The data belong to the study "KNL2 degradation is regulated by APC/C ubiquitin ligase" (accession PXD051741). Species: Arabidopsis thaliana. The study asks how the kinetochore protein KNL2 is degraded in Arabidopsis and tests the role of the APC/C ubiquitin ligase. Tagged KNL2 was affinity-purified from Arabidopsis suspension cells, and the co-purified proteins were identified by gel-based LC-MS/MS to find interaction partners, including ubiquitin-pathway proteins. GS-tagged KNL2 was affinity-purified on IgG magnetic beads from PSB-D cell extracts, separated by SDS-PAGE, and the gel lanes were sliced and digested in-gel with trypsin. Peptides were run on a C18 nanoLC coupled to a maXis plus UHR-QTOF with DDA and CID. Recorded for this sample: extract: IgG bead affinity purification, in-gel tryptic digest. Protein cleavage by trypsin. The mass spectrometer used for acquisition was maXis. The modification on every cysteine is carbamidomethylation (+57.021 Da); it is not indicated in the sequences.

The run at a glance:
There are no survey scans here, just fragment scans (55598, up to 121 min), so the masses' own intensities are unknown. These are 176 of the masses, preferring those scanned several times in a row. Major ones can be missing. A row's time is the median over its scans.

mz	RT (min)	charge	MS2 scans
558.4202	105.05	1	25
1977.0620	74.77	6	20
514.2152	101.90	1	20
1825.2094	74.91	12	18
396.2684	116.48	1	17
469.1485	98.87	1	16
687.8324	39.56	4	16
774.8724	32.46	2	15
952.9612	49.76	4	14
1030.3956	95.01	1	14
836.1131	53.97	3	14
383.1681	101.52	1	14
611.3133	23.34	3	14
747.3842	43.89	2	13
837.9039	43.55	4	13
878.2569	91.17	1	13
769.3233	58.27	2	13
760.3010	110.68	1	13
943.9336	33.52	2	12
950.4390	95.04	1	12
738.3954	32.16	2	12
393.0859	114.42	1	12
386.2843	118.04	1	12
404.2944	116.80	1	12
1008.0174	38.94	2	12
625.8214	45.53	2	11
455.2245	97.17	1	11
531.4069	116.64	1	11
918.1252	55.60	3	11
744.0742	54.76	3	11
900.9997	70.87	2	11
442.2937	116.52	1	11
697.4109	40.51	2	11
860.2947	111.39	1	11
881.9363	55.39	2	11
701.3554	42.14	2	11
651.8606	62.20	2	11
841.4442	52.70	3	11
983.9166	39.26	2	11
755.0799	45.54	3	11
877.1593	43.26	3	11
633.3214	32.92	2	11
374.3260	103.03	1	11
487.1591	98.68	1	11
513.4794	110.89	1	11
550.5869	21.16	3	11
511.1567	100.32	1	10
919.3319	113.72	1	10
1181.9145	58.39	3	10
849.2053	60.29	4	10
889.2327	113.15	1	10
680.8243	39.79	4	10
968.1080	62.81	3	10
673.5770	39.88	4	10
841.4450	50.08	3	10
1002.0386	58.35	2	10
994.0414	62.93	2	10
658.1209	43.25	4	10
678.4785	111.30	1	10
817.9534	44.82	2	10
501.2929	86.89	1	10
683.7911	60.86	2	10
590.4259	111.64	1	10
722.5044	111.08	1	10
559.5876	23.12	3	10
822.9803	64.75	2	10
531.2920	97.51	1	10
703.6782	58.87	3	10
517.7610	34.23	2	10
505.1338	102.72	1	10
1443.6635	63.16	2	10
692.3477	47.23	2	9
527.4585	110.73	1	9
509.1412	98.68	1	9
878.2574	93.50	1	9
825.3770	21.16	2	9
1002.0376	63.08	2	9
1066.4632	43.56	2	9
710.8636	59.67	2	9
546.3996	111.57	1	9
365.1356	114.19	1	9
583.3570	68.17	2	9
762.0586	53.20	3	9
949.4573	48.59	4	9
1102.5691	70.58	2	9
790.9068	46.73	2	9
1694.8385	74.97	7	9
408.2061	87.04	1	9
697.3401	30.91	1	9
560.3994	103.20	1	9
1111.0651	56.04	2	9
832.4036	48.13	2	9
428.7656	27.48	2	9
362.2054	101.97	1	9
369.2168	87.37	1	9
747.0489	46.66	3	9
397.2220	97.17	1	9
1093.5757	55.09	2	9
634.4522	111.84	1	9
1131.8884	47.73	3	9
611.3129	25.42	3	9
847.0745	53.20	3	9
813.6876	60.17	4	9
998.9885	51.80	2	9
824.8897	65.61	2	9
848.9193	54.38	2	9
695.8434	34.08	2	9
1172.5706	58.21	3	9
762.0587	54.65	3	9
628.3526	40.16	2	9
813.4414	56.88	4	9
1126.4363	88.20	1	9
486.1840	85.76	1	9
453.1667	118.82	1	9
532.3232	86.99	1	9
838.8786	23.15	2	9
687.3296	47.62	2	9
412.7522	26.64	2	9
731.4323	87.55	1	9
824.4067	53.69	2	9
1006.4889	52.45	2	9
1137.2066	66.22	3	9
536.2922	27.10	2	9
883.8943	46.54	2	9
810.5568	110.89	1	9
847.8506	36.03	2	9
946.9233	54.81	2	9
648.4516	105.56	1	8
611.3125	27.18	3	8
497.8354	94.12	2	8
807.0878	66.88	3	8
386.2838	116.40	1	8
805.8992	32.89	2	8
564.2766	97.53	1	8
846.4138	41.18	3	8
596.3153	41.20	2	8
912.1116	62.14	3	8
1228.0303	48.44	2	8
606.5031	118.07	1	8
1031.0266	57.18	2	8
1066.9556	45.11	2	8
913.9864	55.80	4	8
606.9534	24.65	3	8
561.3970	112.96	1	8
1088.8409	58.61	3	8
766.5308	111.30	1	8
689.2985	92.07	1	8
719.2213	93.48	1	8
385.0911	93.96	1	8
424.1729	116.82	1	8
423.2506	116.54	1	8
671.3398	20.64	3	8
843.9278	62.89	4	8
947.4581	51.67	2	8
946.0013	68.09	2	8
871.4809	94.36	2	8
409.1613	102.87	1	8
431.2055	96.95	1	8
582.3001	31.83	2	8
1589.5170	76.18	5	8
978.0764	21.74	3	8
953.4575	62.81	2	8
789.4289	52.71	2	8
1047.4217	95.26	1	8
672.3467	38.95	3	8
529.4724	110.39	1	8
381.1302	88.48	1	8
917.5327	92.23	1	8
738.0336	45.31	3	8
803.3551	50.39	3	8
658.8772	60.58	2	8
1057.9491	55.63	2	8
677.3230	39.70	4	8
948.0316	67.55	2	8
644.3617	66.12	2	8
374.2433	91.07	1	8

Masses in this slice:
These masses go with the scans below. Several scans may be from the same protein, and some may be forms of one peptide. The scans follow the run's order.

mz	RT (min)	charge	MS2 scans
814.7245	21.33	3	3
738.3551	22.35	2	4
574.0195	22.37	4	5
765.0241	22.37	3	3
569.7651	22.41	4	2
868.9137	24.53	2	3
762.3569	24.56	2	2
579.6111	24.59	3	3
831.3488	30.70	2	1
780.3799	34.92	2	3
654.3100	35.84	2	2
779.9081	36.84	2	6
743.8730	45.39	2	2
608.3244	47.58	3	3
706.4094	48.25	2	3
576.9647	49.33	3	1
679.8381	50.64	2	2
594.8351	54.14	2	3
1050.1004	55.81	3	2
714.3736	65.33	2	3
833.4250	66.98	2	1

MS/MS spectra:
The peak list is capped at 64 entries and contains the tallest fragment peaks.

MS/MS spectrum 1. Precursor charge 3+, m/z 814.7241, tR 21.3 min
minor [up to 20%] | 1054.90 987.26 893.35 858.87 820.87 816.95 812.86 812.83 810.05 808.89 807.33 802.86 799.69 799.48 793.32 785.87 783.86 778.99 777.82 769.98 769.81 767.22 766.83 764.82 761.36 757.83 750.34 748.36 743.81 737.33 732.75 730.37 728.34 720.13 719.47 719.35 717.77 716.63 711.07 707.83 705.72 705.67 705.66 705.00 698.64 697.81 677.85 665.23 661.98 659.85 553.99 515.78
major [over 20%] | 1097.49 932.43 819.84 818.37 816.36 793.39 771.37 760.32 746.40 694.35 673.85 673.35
Candidates, best first:
  SEILHSSNNDPM[Oxidation]ASGSASQPLKR: uncertain, 60%
From: H15 domain-containing protein (C24_LOCUS13037, A0A5S9XER3), if the peptide is right
What each peak is: y10^2 = 515.78, y13^2 = 673.35, y13^2 isotope = 673.85, b13-H2O^2 = 697.81, prec-CH4SO^3 = 793.39, y7 = 799.48, b10 = 1097.49

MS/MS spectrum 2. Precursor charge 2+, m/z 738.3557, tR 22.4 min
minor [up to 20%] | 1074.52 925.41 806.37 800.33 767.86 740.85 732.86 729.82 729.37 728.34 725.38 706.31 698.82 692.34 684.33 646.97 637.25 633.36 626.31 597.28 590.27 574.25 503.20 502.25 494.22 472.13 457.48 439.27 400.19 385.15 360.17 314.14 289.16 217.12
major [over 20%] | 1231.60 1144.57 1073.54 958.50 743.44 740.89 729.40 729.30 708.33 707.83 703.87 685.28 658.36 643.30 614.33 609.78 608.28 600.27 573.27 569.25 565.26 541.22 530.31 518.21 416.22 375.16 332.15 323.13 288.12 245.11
Candidates, best first:
  [Acetyl]-TTSADTQAQLQNR: probable, 85%
From: Protein MODIFIER OF SNC1 1 (MOS1, Q9SB63)
What each peak is: a2 = 217.12, b2 = 245.11, internal-ADT = 288.12, y2 = 289.16, b3-H2O = 314.14, b3 = 332.15, y3-NH3 = 400.19, b5 = 518.21, y4 = 530.31, y5 = 658.36, b7-H2O = 729.30, y6 = 729.40, b8-H2O = 800.33, y8 = 958.50, y9 = 1073.54, y10 = 1144.57, y11 = 1231.60

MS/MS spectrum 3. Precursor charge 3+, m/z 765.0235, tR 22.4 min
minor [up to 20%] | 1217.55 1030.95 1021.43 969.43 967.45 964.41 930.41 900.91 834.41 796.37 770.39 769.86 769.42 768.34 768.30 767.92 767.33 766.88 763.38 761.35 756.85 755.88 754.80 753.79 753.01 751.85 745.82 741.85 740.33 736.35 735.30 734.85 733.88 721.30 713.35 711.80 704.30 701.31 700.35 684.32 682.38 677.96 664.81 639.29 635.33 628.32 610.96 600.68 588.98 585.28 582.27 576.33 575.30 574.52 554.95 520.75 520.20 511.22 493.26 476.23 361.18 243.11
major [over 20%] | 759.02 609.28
Candidates, best first:
  QNLHYEYKPVGSHTYDGER: probable, 90%
From: Protein MODIFIER OF SNC1 1 (MOS1, Q9SB63)
What each peak is: b2 = 243.11, y3 = 361.18, b4-NH3 = 476.23, b4 = 493.26, y9^2 = 511.22, y11^2 = 609.28, b10-NH3^2 = 628.32, b5-NH3 = 639.29, y12-NH3^2 = 664.81, y17^3 = 684.32, b12-NH3^2 = 700.35, y6 = 740.33, prec-H2O^3 = 759.02, b6-NH3 = 768.34, y15^2 = 900.91, b7-H2O = 930.41, y8 = 964.41, y16^2 = 969.43, y9 = 1021.43, y11 = 1217.55

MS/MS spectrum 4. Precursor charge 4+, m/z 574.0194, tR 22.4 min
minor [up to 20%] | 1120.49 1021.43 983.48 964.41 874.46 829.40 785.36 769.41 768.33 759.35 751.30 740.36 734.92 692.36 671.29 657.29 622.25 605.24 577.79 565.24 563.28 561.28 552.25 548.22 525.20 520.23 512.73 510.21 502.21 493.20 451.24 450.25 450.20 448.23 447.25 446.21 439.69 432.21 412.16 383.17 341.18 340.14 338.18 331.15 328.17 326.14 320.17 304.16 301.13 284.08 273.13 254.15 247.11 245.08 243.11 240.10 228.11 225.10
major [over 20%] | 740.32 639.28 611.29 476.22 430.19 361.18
Same neutral mass as scan 3, in a different charge state and at about the same time. The peaks in common include that scan's b2, y3, y6, y8 and y9.
Candidates, best first:
  QNLHYEYKPVGSHTYDGER: secure, 99%
From: Protein MODIFIER OF SNC1 1 (MOS1, Q9SB63)
What each peak is: b2-H2O = 225.10, b2 = 243.11, internal-PVG = 254.15, y2 = 304.16, internal-SHT = 326.14, b3-H2O = 338.18, internal-PVGS = 341.18, y3 = 361.18, internal-GSHT = 383.17, y7-H2O^2 = 430.19, b4-NH3 = 476.22, y9-H2O^2 = 502.21, y10-NH3^2 = 552.25, y5-NH3 = 622.25, y5 = 639.28, y6 = 740.32, b6-NH3 = 768.33, b6 = 785.36, y8 = 964.41, y9 = 1021.43, y10 = 1120.49

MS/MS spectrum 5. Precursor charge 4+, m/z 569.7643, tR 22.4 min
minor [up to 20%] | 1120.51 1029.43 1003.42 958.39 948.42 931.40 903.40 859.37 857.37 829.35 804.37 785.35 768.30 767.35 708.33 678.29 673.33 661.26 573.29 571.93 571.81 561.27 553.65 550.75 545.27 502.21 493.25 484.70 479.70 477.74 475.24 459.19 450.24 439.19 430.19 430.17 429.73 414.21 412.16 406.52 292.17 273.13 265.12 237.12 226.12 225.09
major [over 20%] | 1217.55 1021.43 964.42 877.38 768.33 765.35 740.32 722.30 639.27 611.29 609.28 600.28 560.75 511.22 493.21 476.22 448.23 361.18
Compared with scan 4, this peptide measures about 17.02 Da lighter. Shared peaks include scan 4's y3, y5, y6, y8, y9 and y10. Moved by the same mass: scan 4's b6 to 768.33.
Candidates, best first:
  [Gln->pyro-Glu]-QNLHYEYKPVGSHTYDGER: secure, 99%
From: Protein MODIFIER OF SNC1 1 (MOS1, Q9SB63)
What each peak is: internal-TY-CO = 237.12, internal-TY = 265.12, internal-YK = 292.17, y3 = 361.18, y11^3 = 406.52, internal-HYE-H2O = 412.16, internal-LHY = 414.21, internal-HYE = 430.17, y7-H2O^2 = 430.19, y7^2 = 439.19, a4 = 448.23, b4-NH3 = 459.19, b4 = 476.22, y9-H2O^2 = 502.21, y9^2 = 511.22, y10^2 = 560.75, y11-H2O^2 = 600.28, y11^2 = 609.28, y5 = 639.27, y12^2 = 673.33, y6-H2O = 722.30, y6 = 740.32, b6 = 768.33, y7-H2O = 859.37, y7 = 877.38, a7 = 903.40, b7 = 931.40, y8 = 964.42, y9-H2O = 1003.42, y9 = 1021.43, y10 = 1120.51, y11 = 1217.55

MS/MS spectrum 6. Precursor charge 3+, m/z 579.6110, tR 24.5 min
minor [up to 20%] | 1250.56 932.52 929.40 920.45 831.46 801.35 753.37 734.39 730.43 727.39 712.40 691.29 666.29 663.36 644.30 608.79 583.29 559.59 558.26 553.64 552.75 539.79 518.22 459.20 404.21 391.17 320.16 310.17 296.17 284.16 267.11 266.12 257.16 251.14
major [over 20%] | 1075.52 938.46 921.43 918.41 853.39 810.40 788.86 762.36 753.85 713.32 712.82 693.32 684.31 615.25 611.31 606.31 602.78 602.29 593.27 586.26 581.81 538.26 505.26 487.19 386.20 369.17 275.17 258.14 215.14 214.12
Candidates, best first:
  NVVGYEHQGFTTEQK: secure, 99%
From: Protein MODIFIER OF SNC1 1 (MOS1, Q9SB63)
What each peak is: b2 = 214.12, y2-H2O = 257.16, y2-NH3 = 258.14, internal-HQ = 266.12, internal-EH = 267.11, y2 = 275.17, b3-NH3 = 296.17, internal-VGY = 320.16, y3-H2O = 386.20, y3 = 404.21, internal-GYEH = 487.19, y4 = 505.26, y9^2 = 538.26, y10^2 = 602.78, y5 = 606.31, b6-H2O = 644.30, y11^2 = 684.31, y12^2 = 712.82, y12^2 isotope = 713.32, y6 = 753.37, y13-NH3^2 = 753.85, y13^2 = 762.36, y7 = 810.40, y8-H2O = 920.45, y8-NH3 = 921.43, y8 = 938.46, y9 = 1075.52

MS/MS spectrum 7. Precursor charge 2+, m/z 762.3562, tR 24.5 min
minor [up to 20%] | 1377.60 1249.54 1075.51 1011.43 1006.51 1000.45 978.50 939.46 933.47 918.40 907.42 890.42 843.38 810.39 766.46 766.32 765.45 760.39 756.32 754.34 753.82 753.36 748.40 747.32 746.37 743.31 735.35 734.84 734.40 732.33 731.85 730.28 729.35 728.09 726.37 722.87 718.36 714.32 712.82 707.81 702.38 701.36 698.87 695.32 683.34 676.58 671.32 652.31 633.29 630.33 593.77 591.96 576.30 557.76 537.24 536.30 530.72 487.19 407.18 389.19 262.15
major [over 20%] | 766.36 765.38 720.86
Against scan 6, the neutral mass is about 213.11 Da lighter. Shared peaks include that scan's y7, y9 and y12^2.
Candidates, best first:
  VGYEHQGFTTEQK: secure, 99%
From: Protein MODIFIER OF SNC1 1 (MOS1, Q9SB63)
What each peak is: y10-H2O^2 = 593.77, y12^2 = 712.82, b6 = 714.32, y7 = 810.39, b8 = 918.40, y9 = 1075.51, b11 = 1249.54, b12 = 1377.60

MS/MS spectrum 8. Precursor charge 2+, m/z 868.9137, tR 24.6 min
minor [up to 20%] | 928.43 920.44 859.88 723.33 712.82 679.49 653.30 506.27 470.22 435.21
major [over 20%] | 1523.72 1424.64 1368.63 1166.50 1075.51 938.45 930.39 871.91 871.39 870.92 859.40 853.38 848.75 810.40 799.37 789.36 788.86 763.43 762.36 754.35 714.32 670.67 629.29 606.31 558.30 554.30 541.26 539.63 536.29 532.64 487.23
The same neutral mass as scan 6, at another charge and at about the same time. The peaks in common include scan 6's y5, y7, y8, y9, y12^2 and y13^2.
Candidates, best first:
  NVVGYEHQGFTTEQK: probable, 90%
From: Protein MODIFIER OF SNC1 1 (MOS1, Q9SB63)
What each peak is: y5 = 606.31, y12^2 = 712.82, y13^2 = 762.36, b7 = 799.37, y7 = 810.40, y8-H2O = 920.44, y8 = 938.45, y9 = 1075.51, y12 = 1424.64

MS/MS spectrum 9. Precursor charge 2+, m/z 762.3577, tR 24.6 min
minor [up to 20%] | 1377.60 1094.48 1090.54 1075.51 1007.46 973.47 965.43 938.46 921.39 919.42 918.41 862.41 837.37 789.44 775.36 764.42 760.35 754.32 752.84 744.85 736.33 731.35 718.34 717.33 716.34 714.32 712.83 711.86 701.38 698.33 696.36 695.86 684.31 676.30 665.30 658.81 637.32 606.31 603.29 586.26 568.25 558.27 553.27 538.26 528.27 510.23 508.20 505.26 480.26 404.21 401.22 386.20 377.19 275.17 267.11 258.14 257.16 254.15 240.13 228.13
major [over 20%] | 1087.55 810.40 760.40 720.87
Same precursor as scan 7 and at about the same time. The peaks in common include scan 7's b6, b8, b12, y7, y9 and y12^2.
Candidates, best first:
  VGYEHQGFTTEQK: secure, 99%
From: Protein MODIFIER OF SNC1 1 (MOS1, Q9SB63)
What each peak is: y2-H2O = 257.16, y2-NH3 = 258.14, y2 = 275.17, y6^2 = 377.19, y3-H2O = 386.20, y3 = 404.21, y4 = 505.26, b9^2 = 510.23, y9^2 = 538.26, a5 = 558.27, b5-H2O = 568.25, b5 = 586.26, y5 = 606.31, y11^2 = 684.31, y12^2 = 712.83, b6 = 714.32, b7-NH3 = 754.32, y7 = 810.40, b8 = 918.41, y8 = 938.46, y9 = 1075.51, b12 = 1377.60

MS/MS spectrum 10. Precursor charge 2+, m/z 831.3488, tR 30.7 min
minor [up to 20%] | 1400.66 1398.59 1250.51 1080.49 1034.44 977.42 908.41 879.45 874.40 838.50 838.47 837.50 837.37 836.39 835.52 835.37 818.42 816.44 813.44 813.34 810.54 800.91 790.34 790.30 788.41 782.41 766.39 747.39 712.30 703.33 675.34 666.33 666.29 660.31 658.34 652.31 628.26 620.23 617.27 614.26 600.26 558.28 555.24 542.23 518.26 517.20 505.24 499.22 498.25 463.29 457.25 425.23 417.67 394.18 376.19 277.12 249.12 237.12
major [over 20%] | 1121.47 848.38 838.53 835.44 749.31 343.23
Candidates, best first:
  YTFESGEVDEESNR: secure, 99%
From: U5 small nuclear ribonucleoprotein TSSC4 (At5g13970, A0A5S9Y4B0)
What each peak is: a2 = 237.12, y3 = 376.19, b3-H2O = 394.18, y4 = 505.24, a5 = 600.26, b5 = 628.26, y6 = 749.31, y7 = 848.38, y8 = 977.42, y9 = 1034.44, y10 = 1121.47, y11 = 1250.51

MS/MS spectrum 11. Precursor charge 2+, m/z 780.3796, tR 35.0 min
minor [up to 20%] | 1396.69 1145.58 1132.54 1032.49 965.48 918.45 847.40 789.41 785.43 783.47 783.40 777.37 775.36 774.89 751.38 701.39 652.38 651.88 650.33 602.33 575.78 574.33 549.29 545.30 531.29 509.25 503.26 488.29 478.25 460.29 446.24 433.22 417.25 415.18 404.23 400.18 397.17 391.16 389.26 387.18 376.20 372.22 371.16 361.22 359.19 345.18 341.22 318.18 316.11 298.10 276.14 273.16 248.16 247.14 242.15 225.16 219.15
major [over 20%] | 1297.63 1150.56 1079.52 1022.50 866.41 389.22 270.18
Candidates, best first:
  EDVALNEEGSIDIR: probable, 85%
From: Retrotransposon gag domain-containing protein (AXX17_ATUG04610, A0A178U633)
What each peak is: a4 = 387.18, b4-H2O = 397.17, b4 = 415.18, y7 = 789.41, y8 = 918.45, y9 = 1032.49, y10 = 1145.58

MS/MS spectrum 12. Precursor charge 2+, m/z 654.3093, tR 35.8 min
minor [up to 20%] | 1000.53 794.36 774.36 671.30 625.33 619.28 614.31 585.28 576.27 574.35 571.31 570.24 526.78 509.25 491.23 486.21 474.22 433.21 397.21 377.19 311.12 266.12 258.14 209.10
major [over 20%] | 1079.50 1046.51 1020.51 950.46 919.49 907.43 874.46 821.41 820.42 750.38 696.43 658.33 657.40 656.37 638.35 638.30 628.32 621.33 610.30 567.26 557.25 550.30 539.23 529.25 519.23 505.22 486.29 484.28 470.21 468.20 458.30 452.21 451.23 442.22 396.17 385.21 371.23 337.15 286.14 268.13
Candidates, best first:
  EVEEAEAVFER: probable, 90%
From: Pentatricopeptide repeat-containing protein At3g15590, mitochondrial (At3g15590, Q9LRP6)
What each peak is: y3 = 451.23, y4 = 550.30, y5 = 621.33, y6 = 750.38, y7 = 821.41, y8 = 950.46, y9 = 1079.50

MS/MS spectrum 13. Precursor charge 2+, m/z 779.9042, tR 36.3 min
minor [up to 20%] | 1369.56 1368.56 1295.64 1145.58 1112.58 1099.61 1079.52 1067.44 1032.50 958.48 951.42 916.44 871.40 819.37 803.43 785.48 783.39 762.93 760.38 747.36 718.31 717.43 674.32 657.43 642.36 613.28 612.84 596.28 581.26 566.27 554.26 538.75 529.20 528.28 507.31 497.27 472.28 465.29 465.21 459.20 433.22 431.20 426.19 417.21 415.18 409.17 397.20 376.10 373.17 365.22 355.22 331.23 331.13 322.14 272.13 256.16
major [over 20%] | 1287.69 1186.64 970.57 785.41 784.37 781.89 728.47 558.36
Candidates, best first:
  DGVTSENQAVVQAIK: secure, 99%
From: H15 domain-containing protein (C24_LOCUS13037, A0A5S9XER3)
What each peak is: b3 = 272.13, y3 = 331.23, b4 = 373.17, y5 = 558.36, y6 = 657.43, y7 = 728.47, y9 = 970.57, y10 = 1099.61, y11 = 1186.64, y12 = 1287.69

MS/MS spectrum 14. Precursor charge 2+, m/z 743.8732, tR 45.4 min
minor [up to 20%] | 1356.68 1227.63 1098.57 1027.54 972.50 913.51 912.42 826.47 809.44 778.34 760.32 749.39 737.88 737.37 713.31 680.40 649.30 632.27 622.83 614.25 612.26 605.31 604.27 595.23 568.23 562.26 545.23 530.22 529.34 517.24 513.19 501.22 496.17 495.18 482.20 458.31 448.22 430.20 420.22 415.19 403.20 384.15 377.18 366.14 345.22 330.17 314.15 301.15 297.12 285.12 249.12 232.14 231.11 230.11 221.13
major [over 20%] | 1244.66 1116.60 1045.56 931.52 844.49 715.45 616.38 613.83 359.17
Candidates, best first:
  GQSELYESIVAYK: probable, 90%
From: Pentatricopeptide repeat-containing protein At3g15590, mitochondrial (At3g15590, Q9LRP6)
What each peak is: b4-H2O = 384.15, y6 = 680.40, y7 = 809.44, y8 = 972.50

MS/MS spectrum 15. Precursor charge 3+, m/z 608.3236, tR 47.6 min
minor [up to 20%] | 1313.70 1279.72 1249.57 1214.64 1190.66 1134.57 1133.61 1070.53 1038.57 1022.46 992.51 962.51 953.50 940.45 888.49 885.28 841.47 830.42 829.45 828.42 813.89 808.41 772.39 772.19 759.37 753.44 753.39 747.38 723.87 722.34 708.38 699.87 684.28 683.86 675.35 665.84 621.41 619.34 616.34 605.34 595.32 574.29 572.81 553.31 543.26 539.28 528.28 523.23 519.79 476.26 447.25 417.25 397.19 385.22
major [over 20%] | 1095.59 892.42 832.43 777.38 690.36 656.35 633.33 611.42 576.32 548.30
Candidates, best first:
  MGNAGIAIGPSTWHALVK: uncertain, 60%
From: Pentatricopeptide repeat-containing protein At3g15590, mitochondrial (At3g15590, Q9LRP6), if the peptide is right
What each peak is: y9^2 = 519.79, y10^2 = 548.30, y6 = 753.44, b17-NH3^2 = 830.42, y9 = 1038.57, b12 = 1070.53, y10 = 1095.59, y11-H2O = 1190.66, y12 = 1279.72

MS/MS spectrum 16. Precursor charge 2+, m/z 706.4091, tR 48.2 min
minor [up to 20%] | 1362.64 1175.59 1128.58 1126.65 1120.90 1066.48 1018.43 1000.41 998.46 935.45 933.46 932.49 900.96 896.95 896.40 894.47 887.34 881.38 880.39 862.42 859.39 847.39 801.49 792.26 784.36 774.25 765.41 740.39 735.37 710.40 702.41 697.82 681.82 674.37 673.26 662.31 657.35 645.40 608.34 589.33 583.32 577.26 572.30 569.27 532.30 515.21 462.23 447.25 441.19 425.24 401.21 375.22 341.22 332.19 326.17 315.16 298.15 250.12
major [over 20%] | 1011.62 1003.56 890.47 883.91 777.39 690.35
Candidates, best first:
  VSVDPLVLGQAVSK: probable, 90%
From: Chaperone protein dnaJ 16 (ATJ16, Q8VXV4)
What each peak is: b4 = 401.21, y5 = 532.30, y6-NH3 = 572.30, y6 = 589.33, y7 = 702.41, b7 = 710.40, y8 = 801.49, y10 = 1011.62, y11 = 1126.65

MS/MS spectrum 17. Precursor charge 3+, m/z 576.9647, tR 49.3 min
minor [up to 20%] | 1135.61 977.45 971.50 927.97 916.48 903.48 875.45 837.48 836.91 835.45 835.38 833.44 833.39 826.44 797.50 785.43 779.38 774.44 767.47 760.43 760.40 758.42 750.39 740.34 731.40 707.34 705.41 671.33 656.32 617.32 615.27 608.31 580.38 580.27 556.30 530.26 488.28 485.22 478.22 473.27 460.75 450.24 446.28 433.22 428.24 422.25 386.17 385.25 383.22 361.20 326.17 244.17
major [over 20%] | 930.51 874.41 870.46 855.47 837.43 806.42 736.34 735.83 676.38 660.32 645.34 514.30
Candidates, best first:
  SKDESLVDPLMELPR: probable, 90%
From: U5 small nuclear ribonucleoprotein TSSC4 (At5g13970, A0A5S9Y4B0)
What each peak is: internal-DPL = 326.17, y3 = 385.25, y7^2 = 428.24, y4 = 514.30, b11^2 = 608.31, y5 = 645.34, b6 = 660.32, y6 = 758.42, y7-H2O = 837.48, y7 = 855.47, b8 = 874.41

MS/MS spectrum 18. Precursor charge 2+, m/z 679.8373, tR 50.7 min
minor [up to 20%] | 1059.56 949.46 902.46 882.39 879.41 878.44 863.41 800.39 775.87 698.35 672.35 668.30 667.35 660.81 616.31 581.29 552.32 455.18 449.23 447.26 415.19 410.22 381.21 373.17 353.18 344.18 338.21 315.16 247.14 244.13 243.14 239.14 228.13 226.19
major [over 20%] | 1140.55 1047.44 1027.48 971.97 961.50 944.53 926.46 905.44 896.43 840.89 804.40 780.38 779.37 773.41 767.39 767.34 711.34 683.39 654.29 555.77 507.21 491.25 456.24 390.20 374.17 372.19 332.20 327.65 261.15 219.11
Candidates, best first:
  FALMEIYTENK: secure, 99%
From: Pentatricopeptide repeat-containing protein At3g15590, mitochondrial (At3g15590, Q9LRP6)
What each peak is: b2 = 219.11, y2-NH3 = 244.13, y2 = 261.15, b3 = 332.20, y3-H2O = 372.19, y3-NH3 = 373.17, internal-LME = 374.17, y4 = 491.25, y6 = 767.39, y7-NH3 = 879.41, y7 = 896.43, y8 = 1027.48, y9 = 1140.55

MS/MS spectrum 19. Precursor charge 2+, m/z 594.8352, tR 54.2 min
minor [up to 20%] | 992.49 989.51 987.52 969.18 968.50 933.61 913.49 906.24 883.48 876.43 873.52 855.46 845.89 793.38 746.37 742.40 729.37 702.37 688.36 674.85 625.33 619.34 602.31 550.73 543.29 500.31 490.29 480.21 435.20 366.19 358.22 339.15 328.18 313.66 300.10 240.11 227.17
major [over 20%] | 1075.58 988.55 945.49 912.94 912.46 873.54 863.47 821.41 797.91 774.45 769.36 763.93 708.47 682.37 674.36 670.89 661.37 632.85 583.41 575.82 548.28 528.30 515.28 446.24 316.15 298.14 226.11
Candidates, best first:
  ISDVLLLMER: secure, 99%
From: Pentatricopeptide repeat-containing protein At3g15590, mitochondrial (At3g15590, Q9LRP6)
What each peak is: b3-H2O = 298.14, b3 = 316.15, internal-DVL = 328.18, y3 = 435.20, a5 = 500.31, b5 = 528.30, y4 = 548.28, y5 = 661.37, y6 = 774.45, y7 = 873.52, y8 = 988.55, y9 = 1075.58

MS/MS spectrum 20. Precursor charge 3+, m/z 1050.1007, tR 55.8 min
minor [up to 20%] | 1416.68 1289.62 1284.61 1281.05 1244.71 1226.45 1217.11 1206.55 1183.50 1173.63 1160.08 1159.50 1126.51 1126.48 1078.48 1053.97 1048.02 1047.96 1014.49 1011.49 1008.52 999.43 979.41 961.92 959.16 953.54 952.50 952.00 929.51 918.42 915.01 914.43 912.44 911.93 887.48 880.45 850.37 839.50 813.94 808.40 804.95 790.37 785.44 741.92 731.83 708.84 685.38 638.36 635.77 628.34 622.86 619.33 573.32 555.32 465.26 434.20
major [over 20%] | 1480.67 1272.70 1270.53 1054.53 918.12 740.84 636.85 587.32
Candidates, best first:
  DGWNDGWYMTPETHYSAAEEMESSAVGK: uncertain, 60%
From: Protein MODIFIER OF SNC1 1 (MOS1, Q9SB63), if the peptide is right
What each peak is: y8-H2O = 790.37, y18^2 = 961.92, y21^2 = 1159.50, b10 = 1226.45, y23^2 = 1281.05

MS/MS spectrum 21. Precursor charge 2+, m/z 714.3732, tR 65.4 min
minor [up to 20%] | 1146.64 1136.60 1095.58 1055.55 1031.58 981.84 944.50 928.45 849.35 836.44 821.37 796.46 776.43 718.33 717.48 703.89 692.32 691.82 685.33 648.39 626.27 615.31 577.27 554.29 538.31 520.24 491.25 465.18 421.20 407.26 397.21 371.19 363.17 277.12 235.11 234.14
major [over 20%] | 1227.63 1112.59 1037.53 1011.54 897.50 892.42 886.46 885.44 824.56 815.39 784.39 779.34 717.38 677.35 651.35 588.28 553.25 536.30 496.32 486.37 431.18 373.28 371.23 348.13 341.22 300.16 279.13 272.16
Candidates, best first:
  SIDTNTFLEFLK: secure, 99%
From: Leucine aminopeptidase (LKHA4, Q9FY49)
What each peak is: y3 = 407.26, y4 = 536.30, y6 = 796.46, y7 = 897.50, y8 = 1011.54, y9-NH3 = 1095.58, y9 = 1112.59, y10 = 1227.63

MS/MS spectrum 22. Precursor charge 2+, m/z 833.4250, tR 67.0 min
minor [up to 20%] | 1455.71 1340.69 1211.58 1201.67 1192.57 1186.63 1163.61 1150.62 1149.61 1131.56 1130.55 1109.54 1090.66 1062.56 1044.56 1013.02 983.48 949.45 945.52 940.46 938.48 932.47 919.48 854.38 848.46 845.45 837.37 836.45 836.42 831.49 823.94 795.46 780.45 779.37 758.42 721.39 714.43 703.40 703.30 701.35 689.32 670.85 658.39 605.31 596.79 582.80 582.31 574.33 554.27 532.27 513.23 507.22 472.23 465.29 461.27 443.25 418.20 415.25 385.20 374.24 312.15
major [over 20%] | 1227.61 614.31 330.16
Candidates, best first:
  APNSFGEFLGELVSAK: uncertain, 60%
From: Eukaryotic translation initiation factor isoform 4G-2 (EIF(ISO)4G2, O82233), if the peptide is right
What each peak is: b7 = 703.30, y7 = 703.40, y9-H2O = 945.52, y11 = 1149.61

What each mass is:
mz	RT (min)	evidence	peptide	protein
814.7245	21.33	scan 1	SEILHSSNNDPM[Oxidation]ASGSASQPLKR (uncertain)	H15 domain-containing protein (A0A5S9XER3), if the peptide is right
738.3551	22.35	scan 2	[Acetyl]-TTSADTQAQLQNR	MOS1
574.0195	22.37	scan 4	QNLHYEYKPVGSHTYDGER	MOS1
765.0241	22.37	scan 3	QNLHYEYKPVGSHTYDGER	MOS1
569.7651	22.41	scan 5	[Gln->pyro-Glu]-QNLHYEYKPVGSHTYDGER	MOS1
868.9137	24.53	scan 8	NVVGYEHQGFTTEQK	MOS1
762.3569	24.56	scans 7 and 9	VGYEHQGFTTEQK	MOS1
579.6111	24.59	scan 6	NVVGYEHQGFTTEQK	MOS1
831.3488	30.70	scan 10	YTFESGEVDEESNR	U5 small nuclear ribonucleoprotein TSSC4 (A0A5S9Y4B0)
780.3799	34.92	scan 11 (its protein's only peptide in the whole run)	EDVALNEEGSIDIR	Retrotransposon gag domain-containing protein (A0A178U633) (rests on one peptide)
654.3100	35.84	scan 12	EVEEAEAVFER	At3g15590
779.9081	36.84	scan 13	DGVTSENQAVVQAIK	H15 domain-containing protein (A0A5S9XER3)
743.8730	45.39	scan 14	GQSELYESIVAYK	At3g15590
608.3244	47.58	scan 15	MGNAGIAIGPSTWHALVK (uncertain)	At3g15590, if the peptide is right
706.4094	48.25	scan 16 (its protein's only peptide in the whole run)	VSVDPLVLGQAVSK	ATJ16 (rests on one peptide)
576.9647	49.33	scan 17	SKDESLVDPLMELPR	U5 small nuclear ribonucleoprotein TSSC4 (A0A5S9Y4B0)
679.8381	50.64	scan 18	FALMEIYTENK	At3g15590
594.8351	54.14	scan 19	ISDVLLLMER	At3g15590
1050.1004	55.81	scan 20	DGWNDGWYMTPETHYSAAEEMESSAVGK (uncertain)	MOS1, if the peptide is right
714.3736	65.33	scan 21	SIDTNTFLEFLK	LKHA4
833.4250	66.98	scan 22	APNSFGEFLGELVSAK (uncertain)	EIF(ISO)4G2, if the peptide is right

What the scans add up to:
- Scans 2, 3, 4, 5, 6, 7, 8 and 9: 4 peptides of Protein MODIFIER OF SNC1 1 (MOS1, Q9SB63). These scans cover residues 1258-1285 and 1345-1363 of its 1412 residues. Scan 20 may belong here too.
- Scans 10 and 17: 2 peptides of U5 small nuclear ribonucleoprotein TSSC4 (At5g13970, A0A5S9Y4B0). These scans cover residues 292-305 and 317-331 of its 404 residues.
- Scans 12, 14, 18 and 19: 4 peptides of Pentatricopeptide repeat-containing protein At3g15590, mitochondrial (At3g15590, Q9LRP6). These scans cover residues 143-155, 295-304, 428-438 and 452-462 of its 610 residues. Scan 15 may belong here too.